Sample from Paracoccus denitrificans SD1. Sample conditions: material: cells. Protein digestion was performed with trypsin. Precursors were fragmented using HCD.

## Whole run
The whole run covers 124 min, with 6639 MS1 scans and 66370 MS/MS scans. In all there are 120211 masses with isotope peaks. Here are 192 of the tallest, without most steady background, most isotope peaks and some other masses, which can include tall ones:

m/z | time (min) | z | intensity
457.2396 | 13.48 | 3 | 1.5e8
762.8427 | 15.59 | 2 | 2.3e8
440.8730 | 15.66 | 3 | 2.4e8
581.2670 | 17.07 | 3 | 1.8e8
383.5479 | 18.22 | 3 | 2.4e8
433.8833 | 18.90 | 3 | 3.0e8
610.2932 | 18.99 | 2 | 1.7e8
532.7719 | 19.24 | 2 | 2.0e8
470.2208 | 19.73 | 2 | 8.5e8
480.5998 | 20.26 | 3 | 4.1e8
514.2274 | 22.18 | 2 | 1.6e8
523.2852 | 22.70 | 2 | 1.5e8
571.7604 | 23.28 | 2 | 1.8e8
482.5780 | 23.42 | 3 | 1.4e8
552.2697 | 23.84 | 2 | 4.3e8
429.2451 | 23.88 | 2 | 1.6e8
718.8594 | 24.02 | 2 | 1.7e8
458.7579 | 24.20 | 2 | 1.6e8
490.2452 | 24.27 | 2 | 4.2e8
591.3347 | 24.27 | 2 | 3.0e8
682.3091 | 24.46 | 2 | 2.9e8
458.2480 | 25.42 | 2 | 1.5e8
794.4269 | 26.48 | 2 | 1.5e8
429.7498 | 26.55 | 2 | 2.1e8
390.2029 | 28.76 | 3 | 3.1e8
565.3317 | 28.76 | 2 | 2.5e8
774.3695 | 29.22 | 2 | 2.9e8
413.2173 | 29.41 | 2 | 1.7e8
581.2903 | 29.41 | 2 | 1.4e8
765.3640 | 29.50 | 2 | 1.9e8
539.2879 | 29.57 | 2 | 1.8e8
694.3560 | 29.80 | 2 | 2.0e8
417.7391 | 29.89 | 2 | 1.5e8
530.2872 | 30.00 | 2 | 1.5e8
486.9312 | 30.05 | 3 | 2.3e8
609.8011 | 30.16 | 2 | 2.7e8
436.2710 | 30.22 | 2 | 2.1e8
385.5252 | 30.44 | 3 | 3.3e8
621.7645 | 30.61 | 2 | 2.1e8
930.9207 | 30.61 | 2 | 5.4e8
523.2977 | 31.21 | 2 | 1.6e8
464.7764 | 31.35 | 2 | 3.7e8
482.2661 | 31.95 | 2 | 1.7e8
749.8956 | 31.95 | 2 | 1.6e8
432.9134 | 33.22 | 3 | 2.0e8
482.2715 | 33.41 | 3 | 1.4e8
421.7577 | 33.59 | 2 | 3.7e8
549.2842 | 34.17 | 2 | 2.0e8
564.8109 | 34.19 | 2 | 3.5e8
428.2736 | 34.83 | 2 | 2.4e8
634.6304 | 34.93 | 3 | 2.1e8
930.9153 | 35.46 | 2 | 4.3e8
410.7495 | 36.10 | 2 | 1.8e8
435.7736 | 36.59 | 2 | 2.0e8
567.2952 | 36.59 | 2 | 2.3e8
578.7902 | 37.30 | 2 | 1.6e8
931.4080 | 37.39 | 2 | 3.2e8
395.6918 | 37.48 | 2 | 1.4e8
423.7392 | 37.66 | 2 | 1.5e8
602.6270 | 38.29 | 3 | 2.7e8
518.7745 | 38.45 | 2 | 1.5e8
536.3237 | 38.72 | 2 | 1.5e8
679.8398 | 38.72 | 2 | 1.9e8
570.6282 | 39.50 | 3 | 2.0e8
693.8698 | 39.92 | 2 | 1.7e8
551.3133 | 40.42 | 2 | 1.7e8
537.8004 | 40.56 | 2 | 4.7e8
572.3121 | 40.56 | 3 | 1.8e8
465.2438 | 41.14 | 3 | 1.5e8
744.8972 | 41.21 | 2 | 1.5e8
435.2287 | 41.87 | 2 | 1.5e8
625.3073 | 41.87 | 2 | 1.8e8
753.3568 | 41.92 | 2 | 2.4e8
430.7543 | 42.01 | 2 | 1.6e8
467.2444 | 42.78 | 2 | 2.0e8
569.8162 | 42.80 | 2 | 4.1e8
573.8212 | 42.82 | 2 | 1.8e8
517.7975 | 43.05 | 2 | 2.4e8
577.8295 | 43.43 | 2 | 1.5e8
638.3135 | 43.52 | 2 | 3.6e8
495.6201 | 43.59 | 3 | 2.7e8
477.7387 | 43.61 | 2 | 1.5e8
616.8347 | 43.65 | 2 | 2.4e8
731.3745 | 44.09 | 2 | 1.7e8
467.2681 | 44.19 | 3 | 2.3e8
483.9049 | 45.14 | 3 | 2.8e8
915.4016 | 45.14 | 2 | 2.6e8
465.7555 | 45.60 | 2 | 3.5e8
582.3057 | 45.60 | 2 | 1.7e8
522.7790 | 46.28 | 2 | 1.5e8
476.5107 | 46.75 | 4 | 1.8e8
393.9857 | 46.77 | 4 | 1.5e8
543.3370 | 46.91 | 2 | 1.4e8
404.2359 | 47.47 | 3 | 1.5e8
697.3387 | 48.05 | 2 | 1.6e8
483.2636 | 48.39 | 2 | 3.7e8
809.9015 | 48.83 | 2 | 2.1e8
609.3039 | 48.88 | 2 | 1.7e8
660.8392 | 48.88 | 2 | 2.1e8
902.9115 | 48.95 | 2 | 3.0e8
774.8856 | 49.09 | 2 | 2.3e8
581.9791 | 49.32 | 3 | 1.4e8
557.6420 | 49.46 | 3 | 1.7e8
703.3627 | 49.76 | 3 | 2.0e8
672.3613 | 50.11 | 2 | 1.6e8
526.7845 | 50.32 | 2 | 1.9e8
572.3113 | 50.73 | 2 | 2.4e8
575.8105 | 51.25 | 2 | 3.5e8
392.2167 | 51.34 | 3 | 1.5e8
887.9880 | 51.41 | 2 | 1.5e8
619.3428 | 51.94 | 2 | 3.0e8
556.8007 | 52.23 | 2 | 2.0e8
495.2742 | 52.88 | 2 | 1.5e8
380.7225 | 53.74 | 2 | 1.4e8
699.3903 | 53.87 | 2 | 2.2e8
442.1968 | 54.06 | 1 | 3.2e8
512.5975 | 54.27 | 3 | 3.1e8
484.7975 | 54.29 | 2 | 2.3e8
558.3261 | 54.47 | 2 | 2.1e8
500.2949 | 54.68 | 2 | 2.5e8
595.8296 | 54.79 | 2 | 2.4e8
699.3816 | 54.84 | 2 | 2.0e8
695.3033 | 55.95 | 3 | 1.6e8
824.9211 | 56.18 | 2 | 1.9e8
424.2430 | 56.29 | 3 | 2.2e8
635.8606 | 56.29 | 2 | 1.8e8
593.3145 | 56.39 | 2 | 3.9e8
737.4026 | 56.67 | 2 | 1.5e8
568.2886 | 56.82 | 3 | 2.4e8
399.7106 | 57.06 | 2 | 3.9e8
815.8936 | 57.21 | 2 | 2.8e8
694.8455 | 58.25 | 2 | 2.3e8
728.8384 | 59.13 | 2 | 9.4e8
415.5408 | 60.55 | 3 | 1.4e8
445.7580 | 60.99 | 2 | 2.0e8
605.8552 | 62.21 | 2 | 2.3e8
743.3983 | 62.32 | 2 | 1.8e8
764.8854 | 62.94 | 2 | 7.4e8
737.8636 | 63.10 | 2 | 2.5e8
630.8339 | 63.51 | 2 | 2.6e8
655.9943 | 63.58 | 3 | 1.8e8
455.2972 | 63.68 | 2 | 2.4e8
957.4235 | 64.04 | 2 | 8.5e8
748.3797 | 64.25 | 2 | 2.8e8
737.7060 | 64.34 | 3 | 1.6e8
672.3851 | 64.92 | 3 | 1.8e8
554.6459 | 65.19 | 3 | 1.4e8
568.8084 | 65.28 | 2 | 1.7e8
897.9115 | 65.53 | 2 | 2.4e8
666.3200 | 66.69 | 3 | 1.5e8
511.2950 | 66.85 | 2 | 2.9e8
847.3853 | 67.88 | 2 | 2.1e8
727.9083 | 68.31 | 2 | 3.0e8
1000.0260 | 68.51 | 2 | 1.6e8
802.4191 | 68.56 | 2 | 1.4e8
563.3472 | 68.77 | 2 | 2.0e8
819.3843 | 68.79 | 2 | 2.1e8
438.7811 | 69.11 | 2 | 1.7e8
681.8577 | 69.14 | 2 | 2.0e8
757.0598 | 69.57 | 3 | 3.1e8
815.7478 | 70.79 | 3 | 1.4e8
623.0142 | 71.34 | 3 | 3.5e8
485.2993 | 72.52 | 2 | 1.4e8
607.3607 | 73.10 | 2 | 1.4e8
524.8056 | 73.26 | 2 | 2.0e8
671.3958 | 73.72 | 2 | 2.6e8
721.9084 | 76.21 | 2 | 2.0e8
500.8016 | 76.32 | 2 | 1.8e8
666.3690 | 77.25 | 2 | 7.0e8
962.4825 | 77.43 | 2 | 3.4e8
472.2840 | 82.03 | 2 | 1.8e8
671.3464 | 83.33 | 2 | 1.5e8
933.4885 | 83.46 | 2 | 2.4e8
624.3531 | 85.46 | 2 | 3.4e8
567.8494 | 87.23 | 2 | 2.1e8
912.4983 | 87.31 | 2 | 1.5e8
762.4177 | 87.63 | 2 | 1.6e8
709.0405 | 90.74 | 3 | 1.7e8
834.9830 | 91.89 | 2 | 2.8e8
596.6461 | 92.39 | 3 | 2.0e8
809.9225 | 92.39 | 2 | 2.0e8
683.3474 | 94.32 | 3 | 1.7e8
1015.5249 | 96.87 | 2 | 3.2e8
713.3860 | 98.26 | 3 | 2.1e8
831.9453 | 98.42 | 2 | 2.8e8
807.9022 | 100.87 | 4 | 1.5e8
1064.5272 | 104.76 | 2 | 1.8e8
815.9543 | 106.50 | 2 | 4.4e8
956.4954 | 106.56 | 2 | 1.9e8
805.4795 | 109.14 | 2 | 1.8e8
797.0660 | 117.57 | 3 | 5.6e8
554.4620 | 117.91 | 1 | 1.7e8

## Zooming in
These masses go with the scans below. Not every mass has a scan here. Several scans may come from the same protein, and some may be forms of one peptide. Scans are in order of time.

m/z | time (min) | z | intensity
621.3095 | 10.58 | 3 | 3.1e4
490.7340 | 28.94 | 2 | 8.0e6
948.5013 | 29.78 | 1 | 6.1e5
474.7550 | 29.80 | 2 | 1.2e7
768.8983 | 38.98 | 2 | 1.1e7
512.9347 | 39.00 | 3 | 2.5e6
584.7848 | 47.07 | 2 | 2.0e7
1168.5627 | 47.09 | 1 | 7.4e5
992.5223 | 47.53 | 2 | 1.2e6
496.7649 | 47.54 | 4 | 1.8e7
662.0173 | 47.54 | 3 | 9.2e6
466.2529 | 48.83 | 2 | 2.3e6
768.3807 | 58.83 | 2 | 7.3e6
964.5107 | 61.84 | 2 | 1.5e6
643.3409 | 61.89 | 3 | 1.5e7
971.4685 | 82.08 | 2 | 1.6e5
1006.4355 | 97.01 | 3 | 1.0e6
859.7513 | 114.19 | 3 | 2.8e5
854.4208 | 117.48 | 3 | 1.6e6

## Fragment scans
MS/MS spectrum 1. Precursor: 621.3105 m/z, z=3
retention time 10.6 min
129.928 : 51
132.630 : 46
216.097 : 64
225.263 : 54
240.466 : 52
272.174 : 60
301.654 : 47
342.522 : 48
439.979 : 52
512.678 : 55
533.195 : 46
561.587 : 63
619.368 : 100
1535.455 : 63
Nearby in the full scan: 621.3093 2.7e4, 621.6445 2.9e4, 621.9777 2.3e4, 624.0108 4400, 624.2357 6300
ID: SQEPKSQESNQPLHPR (0.60)
Source protein: O-succinylhomoserine sulfhydrylase (metZ, A1BA18), if the peptide is right
Ion assignments:
y2: 272.174
y5: 619.368
b2: 216.097

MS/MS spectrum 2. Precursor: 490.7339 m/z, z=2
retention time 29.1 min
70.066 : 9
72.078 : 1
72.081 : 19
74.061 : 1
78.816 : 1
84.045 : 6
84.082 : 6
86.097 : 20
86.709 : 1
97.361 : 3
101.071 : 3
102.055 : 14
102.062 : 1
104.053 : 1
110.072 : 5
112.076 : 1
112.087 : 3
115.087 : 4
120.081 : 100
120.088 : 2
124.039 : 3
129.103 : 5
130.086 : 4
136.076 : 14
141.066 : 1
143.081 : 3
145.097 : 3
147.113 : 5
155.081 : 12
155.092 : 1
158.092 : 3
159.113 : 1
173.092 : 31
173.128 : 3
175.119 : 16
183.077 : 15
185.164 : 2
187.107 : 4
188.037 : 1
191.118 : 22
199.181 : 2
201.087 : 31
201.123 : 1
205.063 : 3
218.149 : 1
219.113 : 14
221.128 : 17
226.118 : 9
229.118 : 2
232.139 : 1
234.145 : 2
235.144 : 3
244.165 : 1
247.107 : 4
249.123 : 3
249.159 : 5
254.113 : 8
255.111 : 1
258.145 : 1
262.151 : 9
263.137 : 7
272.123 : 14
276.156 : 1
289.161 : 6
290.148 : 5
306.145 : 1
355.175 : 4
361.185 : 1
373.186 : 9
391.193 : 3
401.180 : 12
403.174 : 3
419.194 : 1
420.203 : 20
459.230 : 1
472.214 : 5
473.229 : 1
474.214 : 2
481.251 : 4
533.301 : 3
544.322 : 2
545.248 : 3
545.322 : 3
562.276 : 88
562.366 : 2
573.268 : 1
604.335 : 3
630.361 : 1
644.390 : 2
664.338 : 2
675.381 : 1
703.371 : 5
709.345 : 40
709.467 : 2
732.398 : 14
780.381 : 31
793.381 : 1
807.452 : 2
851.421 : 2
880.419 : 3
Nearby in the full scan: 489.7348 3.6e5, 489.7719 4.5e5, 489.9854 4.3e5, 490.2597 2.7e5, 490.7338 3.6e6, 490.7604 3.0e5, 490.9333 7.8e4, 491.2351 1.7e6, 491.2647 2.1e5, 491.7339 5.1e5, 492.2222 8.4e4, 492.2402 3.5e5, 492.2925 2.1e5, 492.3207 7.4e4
ID: EAAFAAMNR (0.99)
Source protein: O-succinylhomoserine sulfhydrylase (metZ, A1BA18)
Ion assignments:
y1: 175.119
y2: 289.161
y3: 420.203
y5: 562.276
y6: 709.345
y6++: 355.175
y7: 780.381
y8: 851.421
b2: 201.087
b3: 272.123
b4: 419.194
y1-NH3: 158.092
y3-NH3: 403.174
y4-H2O: 473.229
y4-NH3: 474.214
y5-NH3: 545.248
b2-H2O: 183.077
b3-H2O: 254.113
b4-H2O: 401.180
b5-H2O: 472.214
a1: 102.055
a2: 173.092
int(AA-CO): 115.087
int(AA): 143.081
int(AF-CO): 191.118
int(AF): 219.113
int(AAF): 290.148
int(AAFA): 361.185
immonium E-H2O: 84.045
immonium M: 104.053
immonium R-NH3: 112.087
immonium F: 120.081
Apparently also in the isolation window: TFGAATSIGR/2 at m/z 490.76, with y2 232.139, b2 249.123, b3 306.145, y5 533.301, y7 675.381, y8 732.398

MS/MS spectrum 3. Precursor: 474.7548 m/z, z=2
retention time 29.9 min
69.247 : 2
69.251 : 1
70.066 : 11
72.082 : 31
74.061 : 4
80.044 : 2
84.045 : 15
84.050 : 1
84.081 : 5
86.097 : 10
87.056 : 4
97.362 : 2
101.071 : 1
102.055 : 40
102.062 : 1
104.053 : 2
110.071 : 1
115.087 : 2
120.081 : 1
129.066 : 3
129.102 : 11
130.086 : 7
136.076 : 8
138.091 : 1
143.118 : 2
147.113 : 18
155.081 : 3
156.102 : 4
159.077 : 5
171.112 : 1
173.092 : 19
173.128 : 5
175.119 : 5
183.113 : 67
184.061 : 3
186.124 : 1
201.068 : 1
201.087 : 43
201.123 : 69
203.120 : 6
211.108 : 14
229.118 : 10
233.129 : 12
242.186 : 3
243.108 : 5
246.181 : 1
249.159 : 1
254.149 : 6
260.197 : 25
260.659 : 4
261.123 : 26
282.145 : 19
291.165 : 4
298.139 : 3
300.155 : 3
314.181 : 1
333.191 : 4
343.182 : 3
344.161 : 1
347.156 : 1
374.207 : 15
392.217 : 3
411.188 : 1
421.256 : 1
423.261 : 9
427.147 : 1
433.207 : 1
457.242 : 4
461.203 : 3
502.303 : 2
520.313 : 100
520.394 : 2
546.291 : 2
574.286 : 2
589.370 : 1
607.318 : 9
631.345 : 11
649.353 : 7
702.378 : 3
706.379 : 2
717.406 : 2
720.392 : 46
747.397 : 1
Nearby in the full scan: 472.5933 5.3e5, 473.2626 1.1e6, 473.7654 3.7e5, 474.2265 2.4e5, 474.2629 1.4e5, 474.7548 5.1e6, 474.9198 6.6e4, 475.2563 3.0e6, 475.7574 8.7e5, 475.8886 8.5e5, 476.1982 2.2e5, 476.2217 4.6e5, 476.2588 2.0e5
ID: EVAEPYLK (0.99)
Source protein: O-succinylhomoserine sulfhydrylase (metZ, A1BA18)
Ion assignments:
y1: 147.113
y2: 260.197
y3: 423.261
y4: 520.313
y4++: 260.659
y5: 649.353
y6: 720.392
b2: 229.118
b3: 300.155
y1-H2O: 129.102
y1-NH3: 130.086
y2-H2O: 242.186
y4-H2O: 502.303
y5-H2O: 631.345
y6-H2O: 702.378
b2-H2O: 211.108
b3-H2O: 282.145
b4-H2O: 411.188
a1: 102.055
a2: 201.123
int(VA-CO): 143.118
int(VA): 171.112
int(AE-CO): 173.092
int(AE): 201.087
int(PY-CO): 233.129
int(PY): 261.123
int(AEP): 298.139
int(PYL): 374.207
int(AEPY): 461.203
immonium P: 70.066
immonium V: 72.082
immonium E-H2O: 84.045
immonium K-NH3: 84.081
immonium L/I: 86.097
immonium Y: 136.076

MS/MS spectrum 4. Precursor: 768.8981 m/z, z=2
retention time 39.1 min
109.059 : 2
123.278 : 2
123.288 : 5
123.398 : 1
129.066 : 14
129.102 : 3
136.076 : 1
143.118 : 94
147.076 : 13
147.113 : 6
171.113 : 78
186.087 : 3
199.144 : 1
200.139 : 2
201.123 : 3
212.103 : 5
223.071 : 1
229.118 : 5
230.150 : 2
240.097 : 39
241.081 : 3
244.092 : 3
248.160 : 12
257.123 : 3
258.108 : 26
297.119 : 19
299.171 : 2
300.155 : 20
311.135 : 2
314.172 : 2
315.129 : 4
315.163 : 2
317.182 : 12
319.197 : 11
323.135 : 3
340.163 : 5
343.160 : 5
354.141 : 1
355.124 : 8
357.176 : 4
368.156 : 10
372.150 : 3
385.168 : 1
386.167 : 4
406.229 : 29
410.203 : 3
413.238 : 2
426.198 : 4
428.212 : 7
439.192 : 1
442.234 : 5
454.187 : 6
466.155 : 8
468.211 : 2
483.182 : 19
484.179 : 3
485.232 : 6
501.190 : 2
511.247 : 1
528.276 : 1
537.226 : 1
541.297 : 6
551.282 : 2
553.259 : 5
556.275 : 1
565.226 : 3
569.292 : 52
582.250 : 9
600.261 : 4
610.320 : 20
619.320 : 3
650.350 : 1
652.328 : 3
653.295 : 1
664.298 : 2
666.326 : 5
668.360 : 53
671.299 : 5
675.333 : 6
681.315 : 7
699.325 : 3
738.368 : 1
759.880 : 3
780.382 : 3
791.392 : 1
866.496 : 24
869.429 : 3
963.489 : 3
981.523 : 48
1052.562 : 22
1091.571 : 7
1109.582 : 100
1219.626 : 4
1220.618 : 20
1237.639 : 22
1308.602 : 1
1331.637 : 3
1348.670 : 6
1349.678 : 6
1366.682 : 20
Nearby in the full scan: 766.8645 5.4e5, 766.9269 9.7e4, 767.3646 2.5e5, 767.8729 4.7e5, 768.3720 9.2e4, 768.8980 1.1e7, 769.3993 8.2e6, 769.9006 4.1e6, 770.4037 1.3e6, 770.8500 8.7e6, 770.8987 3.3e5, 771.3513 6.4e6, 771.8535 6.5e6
ID: AVEQGADVVVYSATK (0.99)
Source protein: O-succinylhomoserine sulfhydrylase (metZ, A1BA18)
Ion assignments:
y1: 147.113
y2: 248.160
y3: 319.197
y4: 406.229
y5: 569.292
y6: 668.360
y8: 866.496
y9: 981.523
y10: 1052.562
y11: 1109.582
y12: 1237.639
y12++: 619.320
y13: 1366.682
b2: 171.113
b3: 300.155
b4: 428.212
b5: 485.232
b6: 556.275
b7: 671.299
b9: 869.429
y1-H2O: 129.102
y2-H2O: 230.150
y5-H2O: 551.282
y6-H2O: 650.350
y11-H2O: 1091.571
y12-H2O: 1219.626
y12-NH3: 1220.618
y12-H2O++: 610.320
y13-H2O: 1348.670
y13-NH3++: 675.333
b4-H2O: 410.203
b5-NH3: 468.211
a2: 143.118
a6: 528.276
int(GA): 129.066
int(QG): 186.087
int(VV): 199.144
int(VE-CO): 201.123
int(VE): 229.118
int(EQ-H2O): 240.097
int(GAD): 244.092
int(QGA): 257.123
int(EQ): 258.108
int(EQG-H2O): 297.119
int(DVV): 314.172
int(EQG): 315.129
int(GADV): 343.160
int(VEQ): 357.176
int(QGAD): 372.150
int(EQGA): 386.167
int(DVVV): 413.238
immonium Y: 136.076
y13-H2O 13C: 1349.678

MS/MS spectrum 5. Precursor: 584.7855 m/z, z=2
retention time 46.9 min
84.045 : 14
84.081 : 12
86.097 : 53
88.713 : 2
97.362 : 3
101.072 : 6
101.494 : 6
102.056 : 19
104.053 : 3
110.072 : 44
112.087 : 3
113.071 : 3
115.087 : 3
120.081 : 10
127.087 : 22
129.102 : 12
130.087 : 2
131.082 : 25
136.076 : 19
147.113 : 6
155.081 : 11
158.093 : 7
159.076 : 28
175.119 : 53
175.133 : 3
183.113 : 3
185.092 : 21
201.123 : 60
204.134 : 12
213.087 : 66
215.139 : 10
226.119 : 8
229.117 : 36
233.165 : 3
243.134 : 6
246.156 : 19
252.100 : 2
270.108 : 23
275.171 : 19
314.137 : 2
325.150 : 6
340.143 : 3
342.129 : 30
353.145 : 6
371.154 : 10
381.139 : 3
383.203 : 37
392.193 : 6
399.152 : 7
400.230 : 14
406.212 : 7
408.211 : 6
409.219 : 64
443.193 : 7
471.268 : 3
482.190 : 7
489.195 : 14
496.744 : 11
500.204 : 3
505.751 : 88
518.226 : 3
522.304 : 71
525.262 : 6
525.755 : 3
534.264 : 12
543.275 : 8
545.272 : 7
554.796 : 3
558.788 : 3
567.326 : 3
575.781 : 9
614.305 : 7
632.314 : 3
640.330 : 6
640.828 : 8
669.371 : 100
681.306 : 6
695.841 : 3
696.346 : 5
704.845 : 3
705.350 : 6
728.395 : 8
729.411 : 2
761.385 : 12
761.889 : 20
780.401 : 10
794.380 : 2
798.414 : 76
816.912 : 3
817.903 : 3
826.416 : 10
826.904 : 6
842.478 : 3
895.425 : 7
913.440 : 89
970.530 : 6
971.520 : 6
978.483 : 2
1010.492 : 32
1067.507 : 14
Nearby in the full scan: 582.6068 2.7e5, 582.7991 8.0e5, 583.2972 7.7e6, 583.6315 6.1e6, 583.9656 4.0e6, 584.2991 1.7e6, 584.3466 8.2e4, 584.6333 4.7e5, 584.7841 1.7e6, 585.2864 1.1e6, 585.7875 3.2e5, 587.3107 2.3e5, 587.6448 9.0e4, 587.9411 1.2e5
ID: TGPDEFIYAR (0.99)
Source protein: O-succinylhomoserine sulfhydrylase (metZ, A1BA18)
Ion assignments:
y1: 175.119
y2: 246.156
y3: 409.219
y4: 522.304
y5: 669.371
y6: 798.414
y7: 913.440
y8: 1010.492
y8++: 505.751
y9: 1067.507
y9++: 534.264
b2: 159.076
b4: 371.154
b5: 500.204
y1-NH3: 158.093
y3-NH3: 392.193
y6-H2O: 780.401
y7-H2O: 895.425
y8-H2O++: 496.744
b4-H2O: 353.145
b5-H2O: 482.190
a2: 131.082
parent-H2O++: 575.781
int(GP-CO): 127.087
int(GP): 155.081
int(PD-CO): 185.092
int(PD): 213.087
int(GPD): 270.108
int(PDE): 342.129
int(GPDE): 399.152
int(PDEF): 489.195
immonium E-H2O: 84.045
immonium L/I: 86.097
immonium E: 102.056
immonium R-NH3: 112.087
immonium F: 120.081
immonium Y: 136.076

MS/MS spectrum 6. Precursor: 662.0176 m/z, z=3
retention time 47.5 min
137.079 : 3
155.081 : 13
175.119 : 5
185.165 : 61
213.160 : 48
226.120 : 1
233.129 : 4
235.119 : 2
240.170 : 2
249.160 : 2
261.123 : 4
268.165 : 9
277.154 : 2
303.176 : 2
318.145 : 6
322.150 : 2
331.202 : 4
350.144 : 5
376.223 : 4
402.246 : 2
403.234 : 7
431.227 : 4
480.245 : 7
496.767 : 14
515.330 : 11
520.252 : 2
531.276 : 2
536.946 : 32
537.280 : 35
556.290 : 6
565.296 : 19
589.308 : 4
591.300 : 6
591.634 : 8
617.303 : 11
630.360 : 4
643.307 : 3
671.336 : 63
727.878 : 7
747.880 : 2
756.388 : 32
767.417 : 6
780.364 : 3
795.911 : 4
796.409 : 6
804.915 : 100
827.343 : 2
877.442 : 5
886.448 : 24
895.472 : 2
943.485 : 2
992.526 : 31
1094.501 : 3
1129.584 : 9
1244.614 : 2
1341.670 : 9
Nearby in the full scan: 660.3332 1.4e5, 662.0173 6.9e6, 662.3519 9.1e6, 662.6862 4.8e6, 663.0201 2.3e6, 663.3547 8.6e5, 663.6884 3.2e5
ID: VIYPGLPDHPQHDLVQR (0.99)
Source protein: O-succinylhomoserine sulfhydrylase (metZ, A1BA18)
Ion assignments:
y1: 175.119
y2: 303.176
y3: 402.246
y4: 515.330
y5: 630.360
y6: 767.417
y7: 895.472
y9: 1129.584
y9++: 565.296
y10: 1244.614
y11: 1341.670
y11++: 671.336
y12++: 727.878
y13++: 756.388
y14++: 804.915
y14+++: 536.946
y15++: 886.448
y15+++: 591.300
b2: 213.160
b3: 376.223
b9: 992.526
b9++: 496.767
y9-H2O++: 556.290
y13-NH3++: 747.880
y14-H2O++: 795.911
y14-NH3++: 796.409
y15-H2O++: 877.442
a2: 185.165
int(PG): 155.081
int(PQ): 226.120
int(YP-CO): 233.129
int(HP): 235.119
int(IY-CO): 249.160
int(YP): 261.123
int(PGL): 268.165
int(IY): 277.154
int(YPG): 318.145
int(PDH): 350.144
int(IYPG): 431.227
int(PGLPD): 480.245
int(PGLPDH): 617.303
y14+++ 13C: 537.280
y15+++ 13C: 591.634

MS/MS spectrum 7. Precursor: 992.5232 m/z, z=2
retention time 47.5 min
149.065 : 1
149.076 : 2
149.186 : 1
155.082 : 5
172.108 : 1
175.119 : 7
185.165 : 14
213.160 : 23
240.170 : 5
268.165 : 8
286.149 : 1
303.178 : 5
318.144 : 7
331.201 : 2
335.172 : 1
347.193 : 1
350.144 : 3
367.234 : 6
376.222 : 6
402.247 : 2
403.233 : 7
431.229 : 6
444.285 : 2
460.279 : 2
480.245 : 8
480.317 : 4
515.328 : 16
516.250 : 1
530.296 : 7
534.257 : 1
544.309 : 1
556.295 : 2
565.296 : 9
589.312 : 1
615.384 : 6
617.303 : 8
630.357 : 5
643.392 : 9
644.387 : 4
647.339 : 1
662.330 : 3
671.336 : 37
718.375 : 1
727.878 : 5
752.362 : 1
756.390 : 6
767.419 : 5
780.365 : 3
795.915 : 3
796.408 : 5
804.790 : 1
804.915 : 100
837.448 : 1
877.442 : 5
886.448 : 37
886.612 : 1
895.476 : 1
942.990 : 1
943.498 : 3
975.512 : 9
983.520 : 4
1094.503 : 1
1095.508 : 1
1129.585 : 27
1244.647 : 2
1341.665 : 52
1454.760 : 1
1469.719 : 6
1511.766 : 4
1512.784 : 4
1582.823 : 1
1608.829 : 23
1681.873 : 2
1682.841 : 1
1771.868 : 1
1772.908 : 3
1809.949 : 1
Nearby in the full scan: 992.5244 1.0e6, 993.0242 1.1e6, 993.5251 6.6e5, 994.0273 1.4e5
The same neutral mass as scan 6, at another charge and at about the same time. Recurring here: scan 6's y9, y9++, y11, y11++, y12++, y13++, y14++ and y15++.
ID: VIYPGLPDHPQHDLVQR (0.99)
Source protein: O-succinylhomoserine sulfhydrylase (metZ, A1BA18)
Ion assignments:
y1: 175.119
y2: 303.178
y3: 402.247
y4: 515.328
y5: 630.357
y6: 767.419
y7: 895.476
y9: 1129.585
y9++: 565.296
y11: 1341.665
y11++: 671.336
y12: 1454.760
y12++: 727.878
y13: 1511.766
y13++: 756.390
y14: 1608.829
y14++: 804.915
y15: 1771.868
y15++: 886.448
y16++: 942.990
b2: 213.160
b3: 376.222
b5: 530.296
b13: 1469.719
b15: 1681.873
y2-NH3: 286.149
y8-NH3: 975.512
y9-H2O++: 556.295
y11-H2O++: 662.330
y14-H2O++: 795.915
y14-NH3++: 796.408
y15-H2O++: 877.442
b8-H2O: 837.448
a2: 185.165
parent-H2O++: 983.520
int(PG): 155.082
int(PGL): 268.165
int(YPG): 318.144
int(PDH): 350.144
int(IYPG): 431.229
int(PGLPD): 480.245
int(PGLPDH): 617.303
y16++ 13C: 943.498

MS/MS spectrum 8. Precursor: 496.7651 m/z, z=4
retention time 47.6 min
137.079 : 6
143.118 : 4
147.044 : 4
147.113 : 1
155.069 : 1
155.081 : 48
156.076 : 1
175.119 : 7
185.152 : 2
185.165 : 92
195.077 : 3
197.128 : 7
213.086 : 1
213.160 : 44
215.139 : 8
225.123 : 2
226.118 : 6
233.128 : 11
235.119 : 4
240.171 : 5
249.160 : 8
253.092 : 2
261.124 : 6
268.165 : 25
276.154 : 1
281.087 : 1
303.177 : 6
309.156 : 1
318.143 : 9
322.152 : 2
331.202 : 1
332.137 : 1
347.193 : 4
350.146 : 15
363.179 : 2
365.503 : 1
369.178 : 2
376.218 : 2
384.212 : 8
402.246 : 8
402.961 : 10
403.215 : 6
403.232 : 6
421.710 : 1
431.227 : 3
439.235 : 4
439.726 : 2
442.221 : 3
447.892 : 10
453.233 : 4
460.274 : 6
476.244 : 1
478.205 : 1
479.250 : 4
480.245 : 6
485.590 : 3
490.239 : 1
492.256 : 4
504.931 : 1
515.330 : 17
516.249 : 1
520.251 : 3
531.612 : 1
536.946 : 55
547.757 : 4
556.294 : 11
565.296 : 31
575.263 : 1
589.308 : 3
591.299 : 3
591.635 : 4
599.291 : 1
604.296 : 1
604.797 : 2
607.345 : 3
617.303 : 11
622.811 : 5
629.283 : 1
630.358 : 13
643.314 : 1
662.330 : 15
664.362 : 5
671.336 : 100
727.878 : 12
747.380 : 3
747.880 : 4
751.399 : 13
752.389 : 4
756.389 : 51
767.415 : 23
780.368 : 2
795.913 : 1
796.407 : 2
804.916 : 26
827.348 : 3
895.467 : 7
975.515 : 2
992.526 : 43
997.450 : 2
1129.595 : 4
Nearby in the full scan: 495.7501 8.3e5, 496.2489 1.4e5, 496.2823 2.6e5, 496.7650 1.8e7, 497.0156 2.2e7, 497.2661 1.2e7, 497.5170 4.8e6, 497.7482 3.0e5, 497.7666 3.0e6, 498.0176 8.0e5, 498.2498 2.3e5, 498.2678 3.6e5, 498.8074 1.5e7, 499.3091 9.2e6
Same neutral mass as scan 6, at another charge and at about the same time. The peaks in common include that scan's y9, y9++, y11++, y12++, y13++, y14++, y14+++ and y15+++.
ID: VIYPGLPDHPQHDLVQR (0.99)
Source protein: O-succinylhomoserine sulfhydrylase (metZ, A1BA18)
Ion assignments:
y1: 175.119
y2: 303.177
y3: 402.246
y4: 515.330
y5: 630.358
y6: 767.415
y6++: 384.212
y7: 895.467
y9: 1129.595
y9++: 565.296
y10++: 622.811
y11++: 671.336
y11+++: 447.892
y12++: 727.878
y12+++: 485.590
y13++: 756.389
y14++: 804.916
y14+++: 536.946
y14++++: 402.961
y15+++: 591.299
b2: 213.160
b9: 992.526
y7-H2O++: 439.235
y7-NH3++: 439.726
y9-H2O++: 556.294
y11-H2O++: 662.330
y13-H2O++: 747.380
y13-NH3++: 747.880
y14-H2O++: 795.913
y14-NH3++: 796.407
a2: 185.165
int(PG): 155.081
int(PD): 213.086
int(PQ): 226.118
int(YP-CO): 233.128
int(HP): 235.119
int(DH): 253.092
int(YP): 261.124
int(PGL): 268.165
int(YPG): 318.143
int(PDH): 350.146
int(HPQ): 363.179
int(IYPG): 431.227
int(DHPQ): 478.205
int(PGLPD): 480.245
int(PGLPDH): 617.303
y14++++ 13C: 403.215
y15+++ 13C: 591.635

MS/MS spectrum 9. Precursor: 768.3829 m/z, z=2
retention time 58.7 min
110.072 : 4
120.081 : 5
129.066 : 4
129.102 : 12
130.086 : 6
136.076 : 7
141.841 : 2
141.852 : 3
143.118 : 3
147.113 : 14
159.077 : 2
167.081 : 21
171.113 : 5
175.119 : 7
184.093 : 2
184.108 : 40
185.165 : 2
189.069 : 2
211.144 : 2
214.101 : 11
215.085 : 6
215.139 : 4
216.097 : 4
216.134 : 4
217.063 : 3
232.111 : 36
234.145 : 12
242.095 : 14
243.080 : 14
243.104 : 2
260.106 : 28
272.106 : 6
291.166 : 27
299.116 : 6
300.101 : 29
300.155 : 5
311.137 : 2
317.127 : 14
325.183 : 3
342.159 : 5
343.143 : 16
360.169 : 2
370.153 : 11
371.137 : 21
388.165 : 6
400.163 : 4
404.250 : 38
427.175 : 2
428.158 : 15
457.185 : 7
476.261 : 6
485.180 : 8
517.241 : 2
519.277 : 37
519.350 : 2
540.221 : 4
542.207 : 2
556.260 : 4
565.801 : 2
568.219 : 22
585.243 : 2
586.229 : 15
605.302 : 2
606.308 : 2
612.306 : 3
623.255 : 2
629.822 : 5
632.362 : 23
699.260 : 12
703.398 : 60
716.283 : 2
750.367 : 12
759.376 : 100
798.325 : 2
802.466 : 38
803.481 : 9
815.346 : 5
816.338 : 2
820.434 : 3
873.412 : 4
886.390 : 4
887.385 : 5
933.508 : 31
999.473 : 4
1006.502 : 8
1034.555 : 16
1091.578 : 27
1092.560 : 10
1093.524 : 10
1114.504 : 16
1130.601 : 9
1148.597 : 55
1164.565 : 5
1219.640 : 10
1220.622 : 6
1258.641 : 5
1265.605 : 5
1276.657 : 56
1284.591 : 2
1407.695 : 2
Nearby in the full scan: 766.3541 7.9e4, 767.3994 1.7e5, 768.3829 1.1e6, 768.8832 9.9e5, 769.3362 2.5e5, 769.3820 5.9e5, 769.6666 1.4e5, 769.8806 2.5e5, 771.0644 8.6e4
ID: QMGAGGTMVAIDLGSK (0.99)
Source protein: O-succinylhomoserine sulfhydrylase (metZ, A1BA18)
Ion assignments:
y1: 147.113
y2: 234.145
y3: 291.166
y4: 404.250
y5: 519.277
y6: 632.362
y7: 703.398
y8: 802.466
y9: 933.508
y10: 1034.555
y11: 1091.578
y12: 1148.597
y13: 1219.640
y14: 1276.657
y15: 1407.695
b2: 260.106
b3: 317.127
b4: 388.165
y1-H2O: 129.102
y1-NH3: 130.086
y2-H2O: 216.134
y12-H2O++: 565.801
y14-H2O: 1258.641
y14-H2O++: 629.822
b2-H2O: 242.095
b2-NH3: 243.080
b3-H2O: 299.116
b3-NH3: 300.101
b4-H2O: 370.153
b4-NH3: 371.137
b5-H2O: 427.175
b5-NH3: 428.158
b6-NH3: 485.180
b7-H2O: 585.243
b7-NH3: 586.229
b8-H2O: 716.283
b9-NH3: 816.338
b10-H2O: 886.390
b11-H2O: 999.473
b12-H2O: 1114.504
a2: 232.111
a4: 360.169
parent-H2O++: 759.376
int(GA): 129.066
int(VA-CO): 143.118
int(GT): 159.077
int(VA): 171.113
int(MG): 189.069
int(GGT): 216.097
int(AID): 300.155

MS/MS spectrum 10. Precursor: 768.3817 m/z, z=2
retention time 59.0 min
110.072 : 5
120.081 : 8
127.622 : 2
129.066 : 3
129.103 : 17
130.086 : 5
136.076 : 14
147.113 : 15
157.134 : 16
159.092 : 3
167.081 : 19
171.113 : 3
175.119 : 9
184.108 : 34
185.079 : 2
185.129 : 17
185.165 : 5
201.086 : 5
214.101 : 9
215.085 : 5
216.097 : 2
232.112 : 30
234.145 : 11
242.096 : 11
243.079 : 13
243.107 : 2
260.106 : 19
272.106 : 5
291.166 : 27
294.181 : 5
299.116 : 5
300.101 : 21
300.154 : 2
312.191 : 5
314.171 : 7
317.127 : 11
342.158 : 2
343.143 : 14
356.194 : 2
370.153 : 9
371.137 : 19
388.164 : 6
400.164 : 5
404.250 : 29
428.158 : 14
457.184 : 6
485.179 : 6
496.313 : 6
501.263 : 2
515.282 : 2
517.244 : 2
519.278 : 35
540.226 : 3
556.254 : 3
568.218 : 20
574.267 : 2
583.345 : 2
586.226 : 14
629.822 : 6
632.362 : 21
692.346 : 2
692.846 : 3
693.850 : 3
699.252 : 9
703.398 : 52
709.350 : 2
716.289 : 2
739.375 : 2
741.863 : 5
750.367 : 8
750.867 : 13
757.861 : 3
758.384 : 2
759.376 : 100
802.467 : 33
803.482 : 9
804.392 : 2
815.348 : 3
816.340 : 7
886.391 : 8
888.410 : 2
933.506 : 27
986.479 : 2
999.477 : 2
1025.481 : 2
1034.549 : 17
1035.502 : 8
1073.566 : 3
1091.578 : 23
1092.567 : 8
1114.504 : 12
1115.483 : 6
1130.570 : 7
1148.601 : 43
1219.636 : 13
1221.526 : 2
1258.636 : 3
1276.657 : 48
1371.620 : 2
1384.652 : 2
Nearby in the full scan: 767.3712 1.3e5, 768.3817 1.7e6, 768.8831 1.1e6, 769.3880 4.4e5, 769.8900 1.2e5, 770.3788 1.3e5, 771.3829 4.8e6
The same precursor as scan 9 and at about the same time. Shared peaks include scan 9's y7, y8, y9, y10, y11, y12, y13 and y14.
ID: QMGAGGTMVAIDLGSK (0.99)
Source protein: O-succinylhomoserine sulfhydrylase (metZ, A1BA18)
Ion assignments:
y1: 147.113
y2: 234.145
y3: 291.166
y4: 404.250
y5: 519.278
y6: 632.362
y7: 703.398
y8: 802.467
y9: 933.506
y10: 1034.549
y11: 1091.578
y12: 1148.601
y13: 1219.636
y14: 1276.657
b2: 260.106
b3: 317.127
b4: 388.164
y1-H2O: 129.103
y1-NH3: 130.086
y5-H2O: 501.263
y11-H2O: 1073.566
y14-H2O: 1258.636
y14-H2O++: 629.822
b2-H2O: 242.096
b2-NH3: 243.079
b3-H2O: 299.116
b3-NH3: 300.101
b4-H2O: 370.153
b4-NH3: 371.137
b5-NH3: 428.158
b6-NH3: 485.179
b7-NH3: 586.226
b8-H2O: 716.289
b9-H2O: 815.348
b9-NH3: 816.340
b10-H2O: 886.391
b11-H2O: 999.477
b12-H2O: 1114.504
b12-NH3: 1115.483
a2: 232.112
parent-H2O++: 759.376
int(GA): 129.066
int(AI-CO): 157.134
int(VA): 171.113
int(AI): 185.129
int(GGT): 216.097
int(GAGG): 243.107
int(AID): 300.154

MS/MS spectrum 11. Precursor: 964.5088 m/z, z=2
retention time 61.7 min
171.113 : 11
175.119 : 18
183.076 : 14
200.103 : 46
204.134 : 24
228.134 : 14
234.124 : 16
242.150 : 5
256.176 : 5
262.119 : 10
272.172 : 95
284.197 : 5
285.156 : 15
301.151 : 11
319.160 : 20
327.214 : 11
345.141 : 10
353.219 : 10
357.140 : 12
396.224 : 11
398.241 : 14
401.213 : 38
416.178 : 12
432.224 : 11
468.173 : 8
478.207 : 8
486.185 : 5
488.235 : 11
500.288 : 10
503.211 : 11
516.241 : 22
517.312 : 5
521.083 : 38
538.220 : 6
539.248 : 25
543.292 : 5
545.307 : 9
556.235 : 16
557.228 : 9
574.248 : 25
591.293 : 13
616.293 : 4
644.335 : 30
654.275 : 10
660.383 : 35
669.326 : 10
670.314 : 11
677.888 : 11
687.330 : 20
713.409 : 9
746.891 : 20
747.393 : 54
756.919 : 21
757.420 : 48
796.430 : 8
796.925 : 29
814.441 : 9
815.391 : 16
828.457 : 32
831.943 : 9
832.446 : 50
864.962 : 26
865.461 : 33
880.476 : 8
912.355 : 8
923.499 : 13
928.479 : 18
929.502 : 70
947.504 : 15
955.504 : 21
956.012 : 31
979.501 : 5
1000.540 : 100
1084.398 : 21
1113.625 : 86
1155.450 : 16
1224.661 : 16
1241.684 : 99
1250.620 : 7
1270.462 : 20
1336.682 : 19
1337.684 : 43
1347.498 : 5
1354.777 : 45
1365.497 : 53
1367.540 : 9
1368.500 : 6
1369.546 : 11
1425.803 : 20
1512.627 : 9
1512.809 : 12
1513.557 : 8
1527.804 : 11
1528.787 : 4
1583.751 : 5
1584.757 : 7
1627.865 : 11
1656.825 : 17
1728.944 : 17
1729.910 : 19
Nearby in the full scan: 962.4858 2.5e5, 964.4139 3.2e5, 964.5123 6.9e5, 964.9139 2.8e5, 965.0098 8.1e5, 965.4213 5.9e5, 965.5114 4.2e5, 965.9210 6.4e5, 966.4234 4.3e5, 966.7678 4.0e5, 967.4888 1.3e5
ID: AQTDSALQLATALKDEPR (0.99)
Source protein: O-succinylhomoserine sulfhydrylase (metZ, A1BA18)
Ion assignments:
y1: 175.119
y2: 272.172
y3: 401.213
y4: 516.241
y5: 644.335
y6: 757.420
y7: 828.457
y8: 929.502
y9: 1000.540
y10: 1113.625
y11: 1241.684
y12: 1354.777
y12++: 677.888
y13: 1425.803
y13++: 713.409
y14++: 756.919
y15: 1627.865
y15++: 814.441
y16++: 864.962
b2: 200.103
b3: 301.151
b4: 416.178
b5: 503.211
b6: 574.248
b7: 687.330
b8: 815.391
b9: 928.479
b15: 1527.804
b16: 1656.825
y11-NH3: 1224.661
b2-NH3: 183.076
b5-NH3: 486.185
b6-H2O: 556.235
b6-NH3: 557.228
b7-H2O: 669.326
parent-H2O++: 955.504
int(LQ): 242.150
int(QTD): 345.141
y16++ 13C: 865.461
parent-H2O++ 13C: 956.012

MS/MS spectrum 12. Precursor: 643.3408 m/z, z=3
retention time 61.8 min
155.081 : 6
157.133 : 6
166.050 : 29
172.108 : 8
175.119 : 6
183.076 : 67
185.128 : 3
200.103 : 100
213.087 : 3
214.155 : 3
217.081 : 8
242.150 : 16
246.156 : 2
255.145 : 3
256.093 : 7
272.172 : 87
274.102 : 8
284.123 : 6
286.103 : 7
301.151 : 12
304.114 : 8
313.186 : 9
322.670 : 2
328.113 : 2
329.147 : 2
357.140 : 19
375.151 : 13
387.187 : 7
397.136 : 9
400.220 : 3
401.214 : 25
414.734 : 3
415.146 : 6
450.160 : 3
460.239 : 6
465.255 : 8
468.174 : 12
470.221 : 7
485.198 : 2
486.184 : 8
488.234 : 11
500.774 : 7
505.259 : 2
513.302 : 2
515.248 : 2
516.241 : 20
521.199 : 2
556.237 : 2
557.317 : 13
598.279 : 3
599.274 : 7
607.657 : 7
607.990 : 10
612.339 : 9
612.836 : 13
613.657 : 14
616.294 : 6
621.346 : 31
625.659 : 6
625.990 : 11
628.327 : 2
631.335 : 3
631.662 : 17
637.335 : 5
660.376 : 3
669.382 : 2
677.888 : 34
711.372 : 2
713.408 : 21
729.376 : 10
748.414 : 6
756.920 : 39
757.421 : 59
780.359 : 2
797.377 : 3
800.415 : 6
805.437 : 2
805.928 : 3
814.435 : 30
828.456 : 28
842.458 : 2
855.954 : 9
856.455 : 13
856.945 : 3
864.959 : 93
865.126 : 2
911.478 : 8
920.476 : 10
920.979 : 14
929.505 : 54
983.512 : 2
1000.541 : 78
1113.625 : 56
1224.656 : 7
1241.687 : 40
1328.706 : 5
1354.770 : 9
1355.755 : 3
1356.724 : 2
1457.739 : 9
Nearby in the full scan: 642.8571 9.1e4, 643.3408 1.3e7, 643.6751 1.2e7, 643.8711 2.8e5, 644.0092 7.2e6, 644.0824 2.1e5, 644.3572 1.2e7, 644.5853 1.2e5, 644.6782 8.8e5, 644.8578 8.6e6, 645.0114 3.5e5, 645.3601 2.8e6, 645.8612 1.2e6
The same neutral mass as scan 11, at another charge and at about the same time. Recurring here: scan 11's y10, y11, y12, y12++, y13++, y14++, y15++ and y16++.
ID: AQTDSALQLATALKDEPR (0.99)
Source protein: O-succinylhomoserine sulfhydrylase (metZ, A1BA18)
Ion assignments:
y1: 175.119
y2: 272.172
y3: 401.214
y4: 516.241
y5++: 322.670
y6: 757.421
y7: 828.456
y7++: 414.734
y8: 929.505
y8++: 465.255
y9: 1000.541
y9++: 500.774
y10: 1113.625
y10++: 557.317
y11: 1241.687
y11++: 621.346
y12: 1354.770
y12++: 677.888
y13++: 713.408
y14++: 756.920
y15++: 814.435
y16++: 864.959
b2: 200.103
b3: 301.151
y2-NH3: 255.145
y9-NH3: 983.512
y11-NH3: 1224.656
y11-H2O++: 612.339
y11-NH3++: 612.836
y14-NH3++: 748.414
y15-H2O++: 805.437
y15-NH3++: 805.928
y16-H2O++: 855.954
y17-NH3++: 920.476
b2-NH3: 183.076
b3-NH3: 284.123
b5-H2O: 485.198
b5-NH3: 486.184
b6-H2O: 556.237
b8-H2O: 797.377
a2: 172.108
parent-H2O+++: 637.335
int(AL-CO): 157.133
int(AL): 185.128
int(LQ-CO): 214.155
int(TD): 217.081
int(LQ): 242.150
int(DSA-H2O): 256.093
int(DSA): 274.102
int(TDS-H2O): 286.103
int(TDS): 304.114
int(ALQ): 313.186
int(TDSA): 375.151
int(DSAL): 387.187
int(SALQ): 400.220
int(KDEP): 470.221
y16-H2O++ 13C: 856.455
y17-NH3++ 13C: 920.979

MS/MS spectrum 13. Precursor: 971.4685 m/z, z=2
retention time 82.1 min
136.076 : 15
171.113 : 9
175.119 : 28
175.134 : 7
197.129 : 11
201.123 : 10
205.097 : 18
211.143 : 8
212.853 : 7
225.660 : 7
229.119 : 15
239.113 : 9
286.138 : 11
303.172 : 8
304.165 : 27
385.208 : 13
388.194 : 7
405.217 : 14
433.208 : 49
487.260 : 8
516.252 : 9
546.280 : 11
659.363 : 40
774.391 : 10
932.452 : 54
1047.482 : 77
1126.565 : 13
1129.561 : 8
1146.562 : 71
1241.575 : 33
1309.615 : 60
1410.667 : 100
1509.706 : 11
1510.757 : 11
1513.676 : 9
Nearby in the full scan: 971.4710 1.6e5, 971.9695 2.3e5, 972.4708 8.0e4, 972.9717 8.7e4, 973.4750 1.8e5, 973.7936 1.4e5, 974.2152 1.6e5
ID: FGVEVTYVDGTDLGQWR (0.99)
Source protein: O-succinylhomoserine sulfhydrylase (metZ, A1BA18)
Ion assignments:
y1: 175.119
y4: 546.280
y5: 659.363
y6: 774.391
y8: 932.452
y9: 1047.482
y10: 1146.562
y11: 1309.615
y12: 1410.667
b2: 205.097
b3: 304.165
b4: 433.208
a4: 405.217
int(LG): 171.113
int(VT): 201.123
int(VE): 229.119
int(GVE): 286.138
int(GVEV): 385.208
immonium Y: 136.076

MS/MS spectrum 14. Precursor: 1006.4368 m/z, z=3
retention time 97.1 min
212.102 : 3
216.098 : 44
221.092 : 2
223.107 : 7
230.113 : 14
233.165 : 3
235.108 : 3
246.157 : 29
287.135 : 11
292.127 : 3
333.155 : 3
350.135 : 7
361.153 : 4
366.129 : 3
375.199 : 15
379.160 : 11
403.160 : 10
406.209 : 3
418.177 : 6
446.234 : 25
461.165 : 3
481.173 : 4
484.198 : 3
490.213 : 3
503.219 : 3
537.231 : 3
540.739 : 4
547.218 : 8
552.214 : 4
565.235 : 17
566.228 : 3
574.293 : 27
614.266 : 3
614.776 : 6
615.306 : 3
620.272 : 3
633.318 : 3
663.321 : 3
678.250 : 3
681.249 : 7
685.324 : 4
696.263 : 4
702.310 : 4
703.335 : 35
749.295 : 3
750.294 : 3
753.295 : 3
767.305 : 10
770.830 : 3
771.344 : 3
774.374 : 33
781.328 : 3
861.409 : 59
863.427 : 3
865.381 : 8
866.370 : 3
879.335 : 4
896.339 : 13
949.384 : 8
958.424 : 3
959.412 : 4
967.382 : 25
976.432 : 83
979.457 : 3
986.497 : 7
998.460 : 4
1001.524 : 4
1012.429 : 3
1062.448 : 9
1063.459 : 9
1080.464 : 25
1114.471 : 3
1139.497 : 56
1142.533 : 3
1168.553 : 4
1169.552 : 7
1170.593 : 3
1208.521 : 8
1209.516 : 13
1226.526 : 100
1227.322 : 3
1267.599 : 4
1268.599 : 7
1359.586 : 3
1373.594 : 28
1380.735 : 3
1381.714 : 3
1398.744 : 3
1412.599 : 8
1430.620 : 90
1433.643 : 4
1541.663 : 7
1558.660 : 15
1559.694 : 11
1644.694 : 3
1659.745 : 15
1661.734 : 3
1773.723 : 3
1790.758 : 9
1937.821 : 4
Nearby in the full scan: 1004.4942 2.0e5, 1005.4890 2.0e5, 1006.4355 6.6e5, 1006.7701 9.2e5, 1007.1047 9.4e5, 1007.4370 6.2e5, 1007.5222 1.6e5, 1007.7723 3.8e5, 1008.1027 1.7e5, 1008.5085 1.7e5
ID: SQYGEMAEALFMTQGFSYDSAEQAEAR (0.99)
Source protein: O-succinylhomoserine sulfhydrylase (metZ, A1BA18)
Ion assignments:
y2: 246.157
y3: 375.199
y4: 446.234
y5: 574.293
y6: 703.335
y7: 774.374
y8: 861.409
y9: 976.432
y10: 1139.497
y11: 1226.526
y12: 1373.594
y13: 1430.620
y14: 1558.660
y15: 1659.745
y16: 1790.758
y17: 1937.821
b2: 216.098
b3: 379.160
b6: 696.263
b7: 767.305
b8: 896.339
b9: 967.382
b10: 1080.464
b15: 1644.694
y6-H2O: 685.324
y9-H2O: 958.424
y9-NH3: 959.412
y11-H2O: 1208.521
y13-H2O: 1412.599
y14-NH3: 1541.663
y14-H2O++: 770.830
y16-NH3: 1773.723
b3-H2O: 361.153
b4-H2O: 418.177
b5-H2O: 547.218
b6-H2O: 678.250
b7-H2O: 749.295
b9-H2O: 949.384
b10-H2O: 1062.448
b11-H2O: 1209.516
int(TQ-H2O): 212.102
int(YG): 221.092
int(TQ): 230.113
int(FS): 235.108
int(TQG): 287.135
int(QY): 292.127
int(QGF): 333.155
int(YGE): 350.135
int(SYD): 366.129
int(YGEM): 481.173
b10-H2O 13C: 1063.459

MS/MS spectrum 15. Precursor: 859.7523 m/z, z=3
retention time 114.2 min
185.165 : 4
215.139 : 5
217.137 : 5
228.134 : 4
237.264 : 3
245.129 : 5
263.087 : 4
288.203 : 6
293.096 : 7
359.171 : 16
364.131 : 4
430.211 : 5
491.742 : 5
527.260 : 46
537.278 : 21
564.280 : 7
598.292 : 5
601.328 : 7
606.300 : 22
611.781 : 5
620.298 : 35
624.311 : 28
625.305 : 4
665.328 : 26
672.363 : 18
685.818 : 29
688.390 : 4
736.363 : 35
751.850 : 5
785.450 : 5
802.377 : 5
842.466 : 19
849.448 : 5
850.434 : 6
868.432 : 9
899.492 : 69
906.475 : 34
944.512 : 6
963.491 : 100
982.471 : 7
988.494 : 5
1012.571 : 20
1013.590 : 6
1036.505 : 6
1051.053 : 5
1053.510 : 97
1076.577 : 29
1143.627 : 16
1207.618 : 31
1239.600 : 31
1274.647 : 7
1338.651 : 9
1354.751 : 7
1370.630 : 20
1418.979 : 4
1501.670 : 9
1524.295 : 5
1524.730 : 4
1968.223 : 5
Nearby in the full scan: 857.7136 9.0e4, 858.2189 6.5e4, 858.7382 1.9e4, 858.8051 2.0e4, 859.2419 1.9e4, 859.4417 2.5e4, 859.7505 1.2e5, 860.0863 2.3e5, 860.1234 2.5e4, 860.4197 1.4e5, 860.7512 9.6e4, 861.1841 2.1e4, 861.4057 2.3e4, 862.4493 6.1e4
ID: HTGGAISPFNAWMMLGGLATM[Oxidation]ELR (0.99)
Source protein: O-succinylhomoserine sulfhydrylase (metZ, A1BA18)
Ion assignments:
y2: 288.203
y4: 564.280
y5: 665.328
y6: 736.363
y7: 849.448
y8: 906.475
y9: 963.491
y10: 1076.577
y11: 1207.618
y12: 1338.651
y13: 1524.730
b6: 537.278
b7: 624.311
b9: 868.432
b10: 982.471
b10++: 491.742
b11: 1053.510
b11++: 527.260
b12: 1239.600
b12++: 620.298
b13: 1370.630
b13++: 685.818
b14: 1501.670
y5-CH4SO: 601.328
y6-CH4SO: 672.363
y7-CH4SO: 785.450
y9-CH4SO: 899.492
y10-CH4SO: 1012.571
b7-H2O: 606.300
b12-NH3++: 611.781
int(LGG): 228.134
int(PF): 245.129
int(MM): 263.087
int(PFN): 359.171
int(PFNA): 430.211

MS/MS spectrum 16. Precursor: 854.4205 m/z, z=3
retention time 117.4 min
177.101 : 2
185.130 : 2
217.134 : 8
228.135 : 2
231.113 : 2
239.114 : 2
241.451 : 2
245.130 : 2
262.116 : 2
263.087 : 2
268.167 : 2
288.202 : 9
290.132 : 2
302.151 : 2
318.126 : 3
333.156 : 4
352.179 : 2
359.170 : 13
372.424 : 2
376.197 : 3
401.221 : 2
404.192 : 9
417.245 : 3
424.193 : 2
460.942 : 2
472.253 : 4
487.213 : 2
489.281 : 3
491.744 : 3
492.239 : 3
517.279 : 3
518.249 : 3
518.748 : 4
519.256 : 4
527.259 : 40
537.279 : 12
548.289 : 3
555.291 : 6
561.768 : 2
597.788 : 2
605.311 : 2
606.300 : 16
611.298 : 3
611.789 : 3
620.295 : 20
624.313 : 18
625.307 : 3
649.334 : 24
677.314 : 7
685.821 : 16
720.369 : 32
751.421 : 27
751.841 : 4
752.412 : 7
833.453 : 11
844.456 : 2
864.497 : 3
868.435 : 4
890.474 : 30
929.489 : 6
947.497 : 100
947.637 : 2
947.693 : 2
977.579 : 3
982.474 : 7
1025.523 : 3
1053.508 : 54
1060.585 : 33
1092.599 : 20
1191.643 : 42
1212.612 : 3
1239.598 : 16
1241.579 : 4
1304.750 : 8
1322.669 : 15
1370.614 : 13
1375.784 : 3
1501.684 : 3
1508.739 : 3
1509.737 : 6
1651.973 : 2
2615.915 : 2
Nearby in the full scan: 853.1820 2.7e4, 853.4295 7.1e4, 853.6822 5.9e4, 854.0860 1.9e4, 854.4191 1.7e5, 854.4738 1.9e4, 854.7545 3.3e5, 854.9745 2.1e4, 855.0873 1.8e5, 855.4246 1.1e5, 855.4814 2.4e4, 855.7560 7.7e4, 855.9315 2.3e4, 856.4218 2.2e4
Against scan 15, this peptide measures about 16.00 Da lighter. Shared peaks include scan 15's b11, b11++, b12, b12++, b13, b13++, b14 and y2. Shifted by that mass: that scan's y4 to 548.289, y5 to 649.334, y6 to 720.369, y7 to 833.453, y8 to 890.474.
ID: HTGGAISPFNAWMMLGGLATMELR (0.99)
Source protein: O-succinylhomoserine sulfhydrylase (metZ, A1BA18)
Ion assignments:
y2: 288.202
y3: 417.245
y4: 548.289
y5: 649.334
y6: 720.369
y7: 833.453
y8: 890.474
y9: 947.497
y10: 1060.585
y12: 1322.669
y13: 1508.739
y23++: 1212.612
b2: 239.114
b5: 424.193
b6: 537.279
b7: 624.313
b9: 868.435
b10: 982.474
b10++: 491.744
b11: 1053.508
b11++: 527.259
b12: 1239.598
b12++: 620.295
b13: 1370.614
b13++: 685.821
b14: 1501.684
y9-H2O: 929.489
b7-H2O: 606.300
b8-H2O++: 352.179
b11-H2O++: 518.249
b11-NH3++: 518.748
b12-H2O++: 611.298
b12-NH3++: 611.789
b13-NH3++: 677.314
a11: 1025.523
int(AI): 185.130
int(PF-CO): 217.134
int(LGG): 228.135
int(PF): 245.130
int(MM): 263.087
int(WM-CO): 290.132
int(MLG): 302.151
int(WM): 318.126
int(PFN): 359.170
Apparently also in the isolation window: GFGAALVDLLPVGGFFK/2 at m/z 854.48, with b3 262.116, b4 333.156, b5 404.192, b6 517.279, y5 555.291, b9 844.456, y8 864.497, y9 977.579

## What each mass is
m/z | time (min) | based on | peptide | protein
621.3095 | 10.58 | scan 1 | SQEPKSQESNQPLHPR (uncertain) | metZ, if the peptide is right
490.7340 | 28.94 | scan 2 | EAAFAAMNR | metZ
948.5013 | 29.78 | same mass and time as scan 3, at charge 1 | EVAEPYLK | metZ
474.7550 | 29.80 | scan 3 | EVAEPYLK | metZ
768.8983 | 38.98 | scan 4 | AVEQGADVVVYSATK | metZ
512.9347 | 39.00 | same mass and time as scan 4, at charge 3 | AVEQGADVVVYSATK | metZ
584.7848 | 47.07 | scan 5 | TGPDEFIYAR | metZ
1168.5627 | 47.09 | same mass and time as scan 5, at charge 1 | TGPDEFIYAR | metZ
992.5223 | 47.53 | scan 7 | VIYPGLPDHPQHDLVQR | metZ
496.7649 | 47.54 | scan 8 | VIYPGLPDHPQHDLVQR | metZ
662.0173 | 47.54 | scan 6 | VIYPGLPDHPQHDLVQR | metZ
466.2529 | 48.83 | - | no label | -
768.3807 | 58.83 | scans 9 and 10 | QMGAGGTMVAIDLGSK | metZ
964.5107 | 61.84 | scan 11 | AQTDSALQLATALKDEPR | metZ
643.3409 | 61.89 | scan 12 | AQTDSALQLATALKDEPR | metZ
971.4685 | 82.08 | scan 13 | FGVEVTYVDGTDLGQWR | metZ
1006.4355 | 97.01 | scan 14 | SQYGEMAEALFMTQGFSYDSAEQAEAR | metZ
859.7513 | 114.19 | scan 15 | HTGGAISPFNAWMMLGGLATM[Oxidation]ELR | metZ
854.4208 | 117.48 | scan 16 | HTGGAISPFNAWMMLGGLATMELR | metZ

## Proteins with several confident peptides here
- Scans 2, 3, 4, 5, 6, 7, 8, 9, 10, 11, 12, 13, 14, 15 and 16: 10 peptides of O-succinylhomoserine sulfhydrylase (metZ, A1BA18). These scans cover residues 28-54, 58-67, 133-149, 202-216, 238-269, 272-289 and 293-334 of its 398 residues. Scan 1 may belong here too.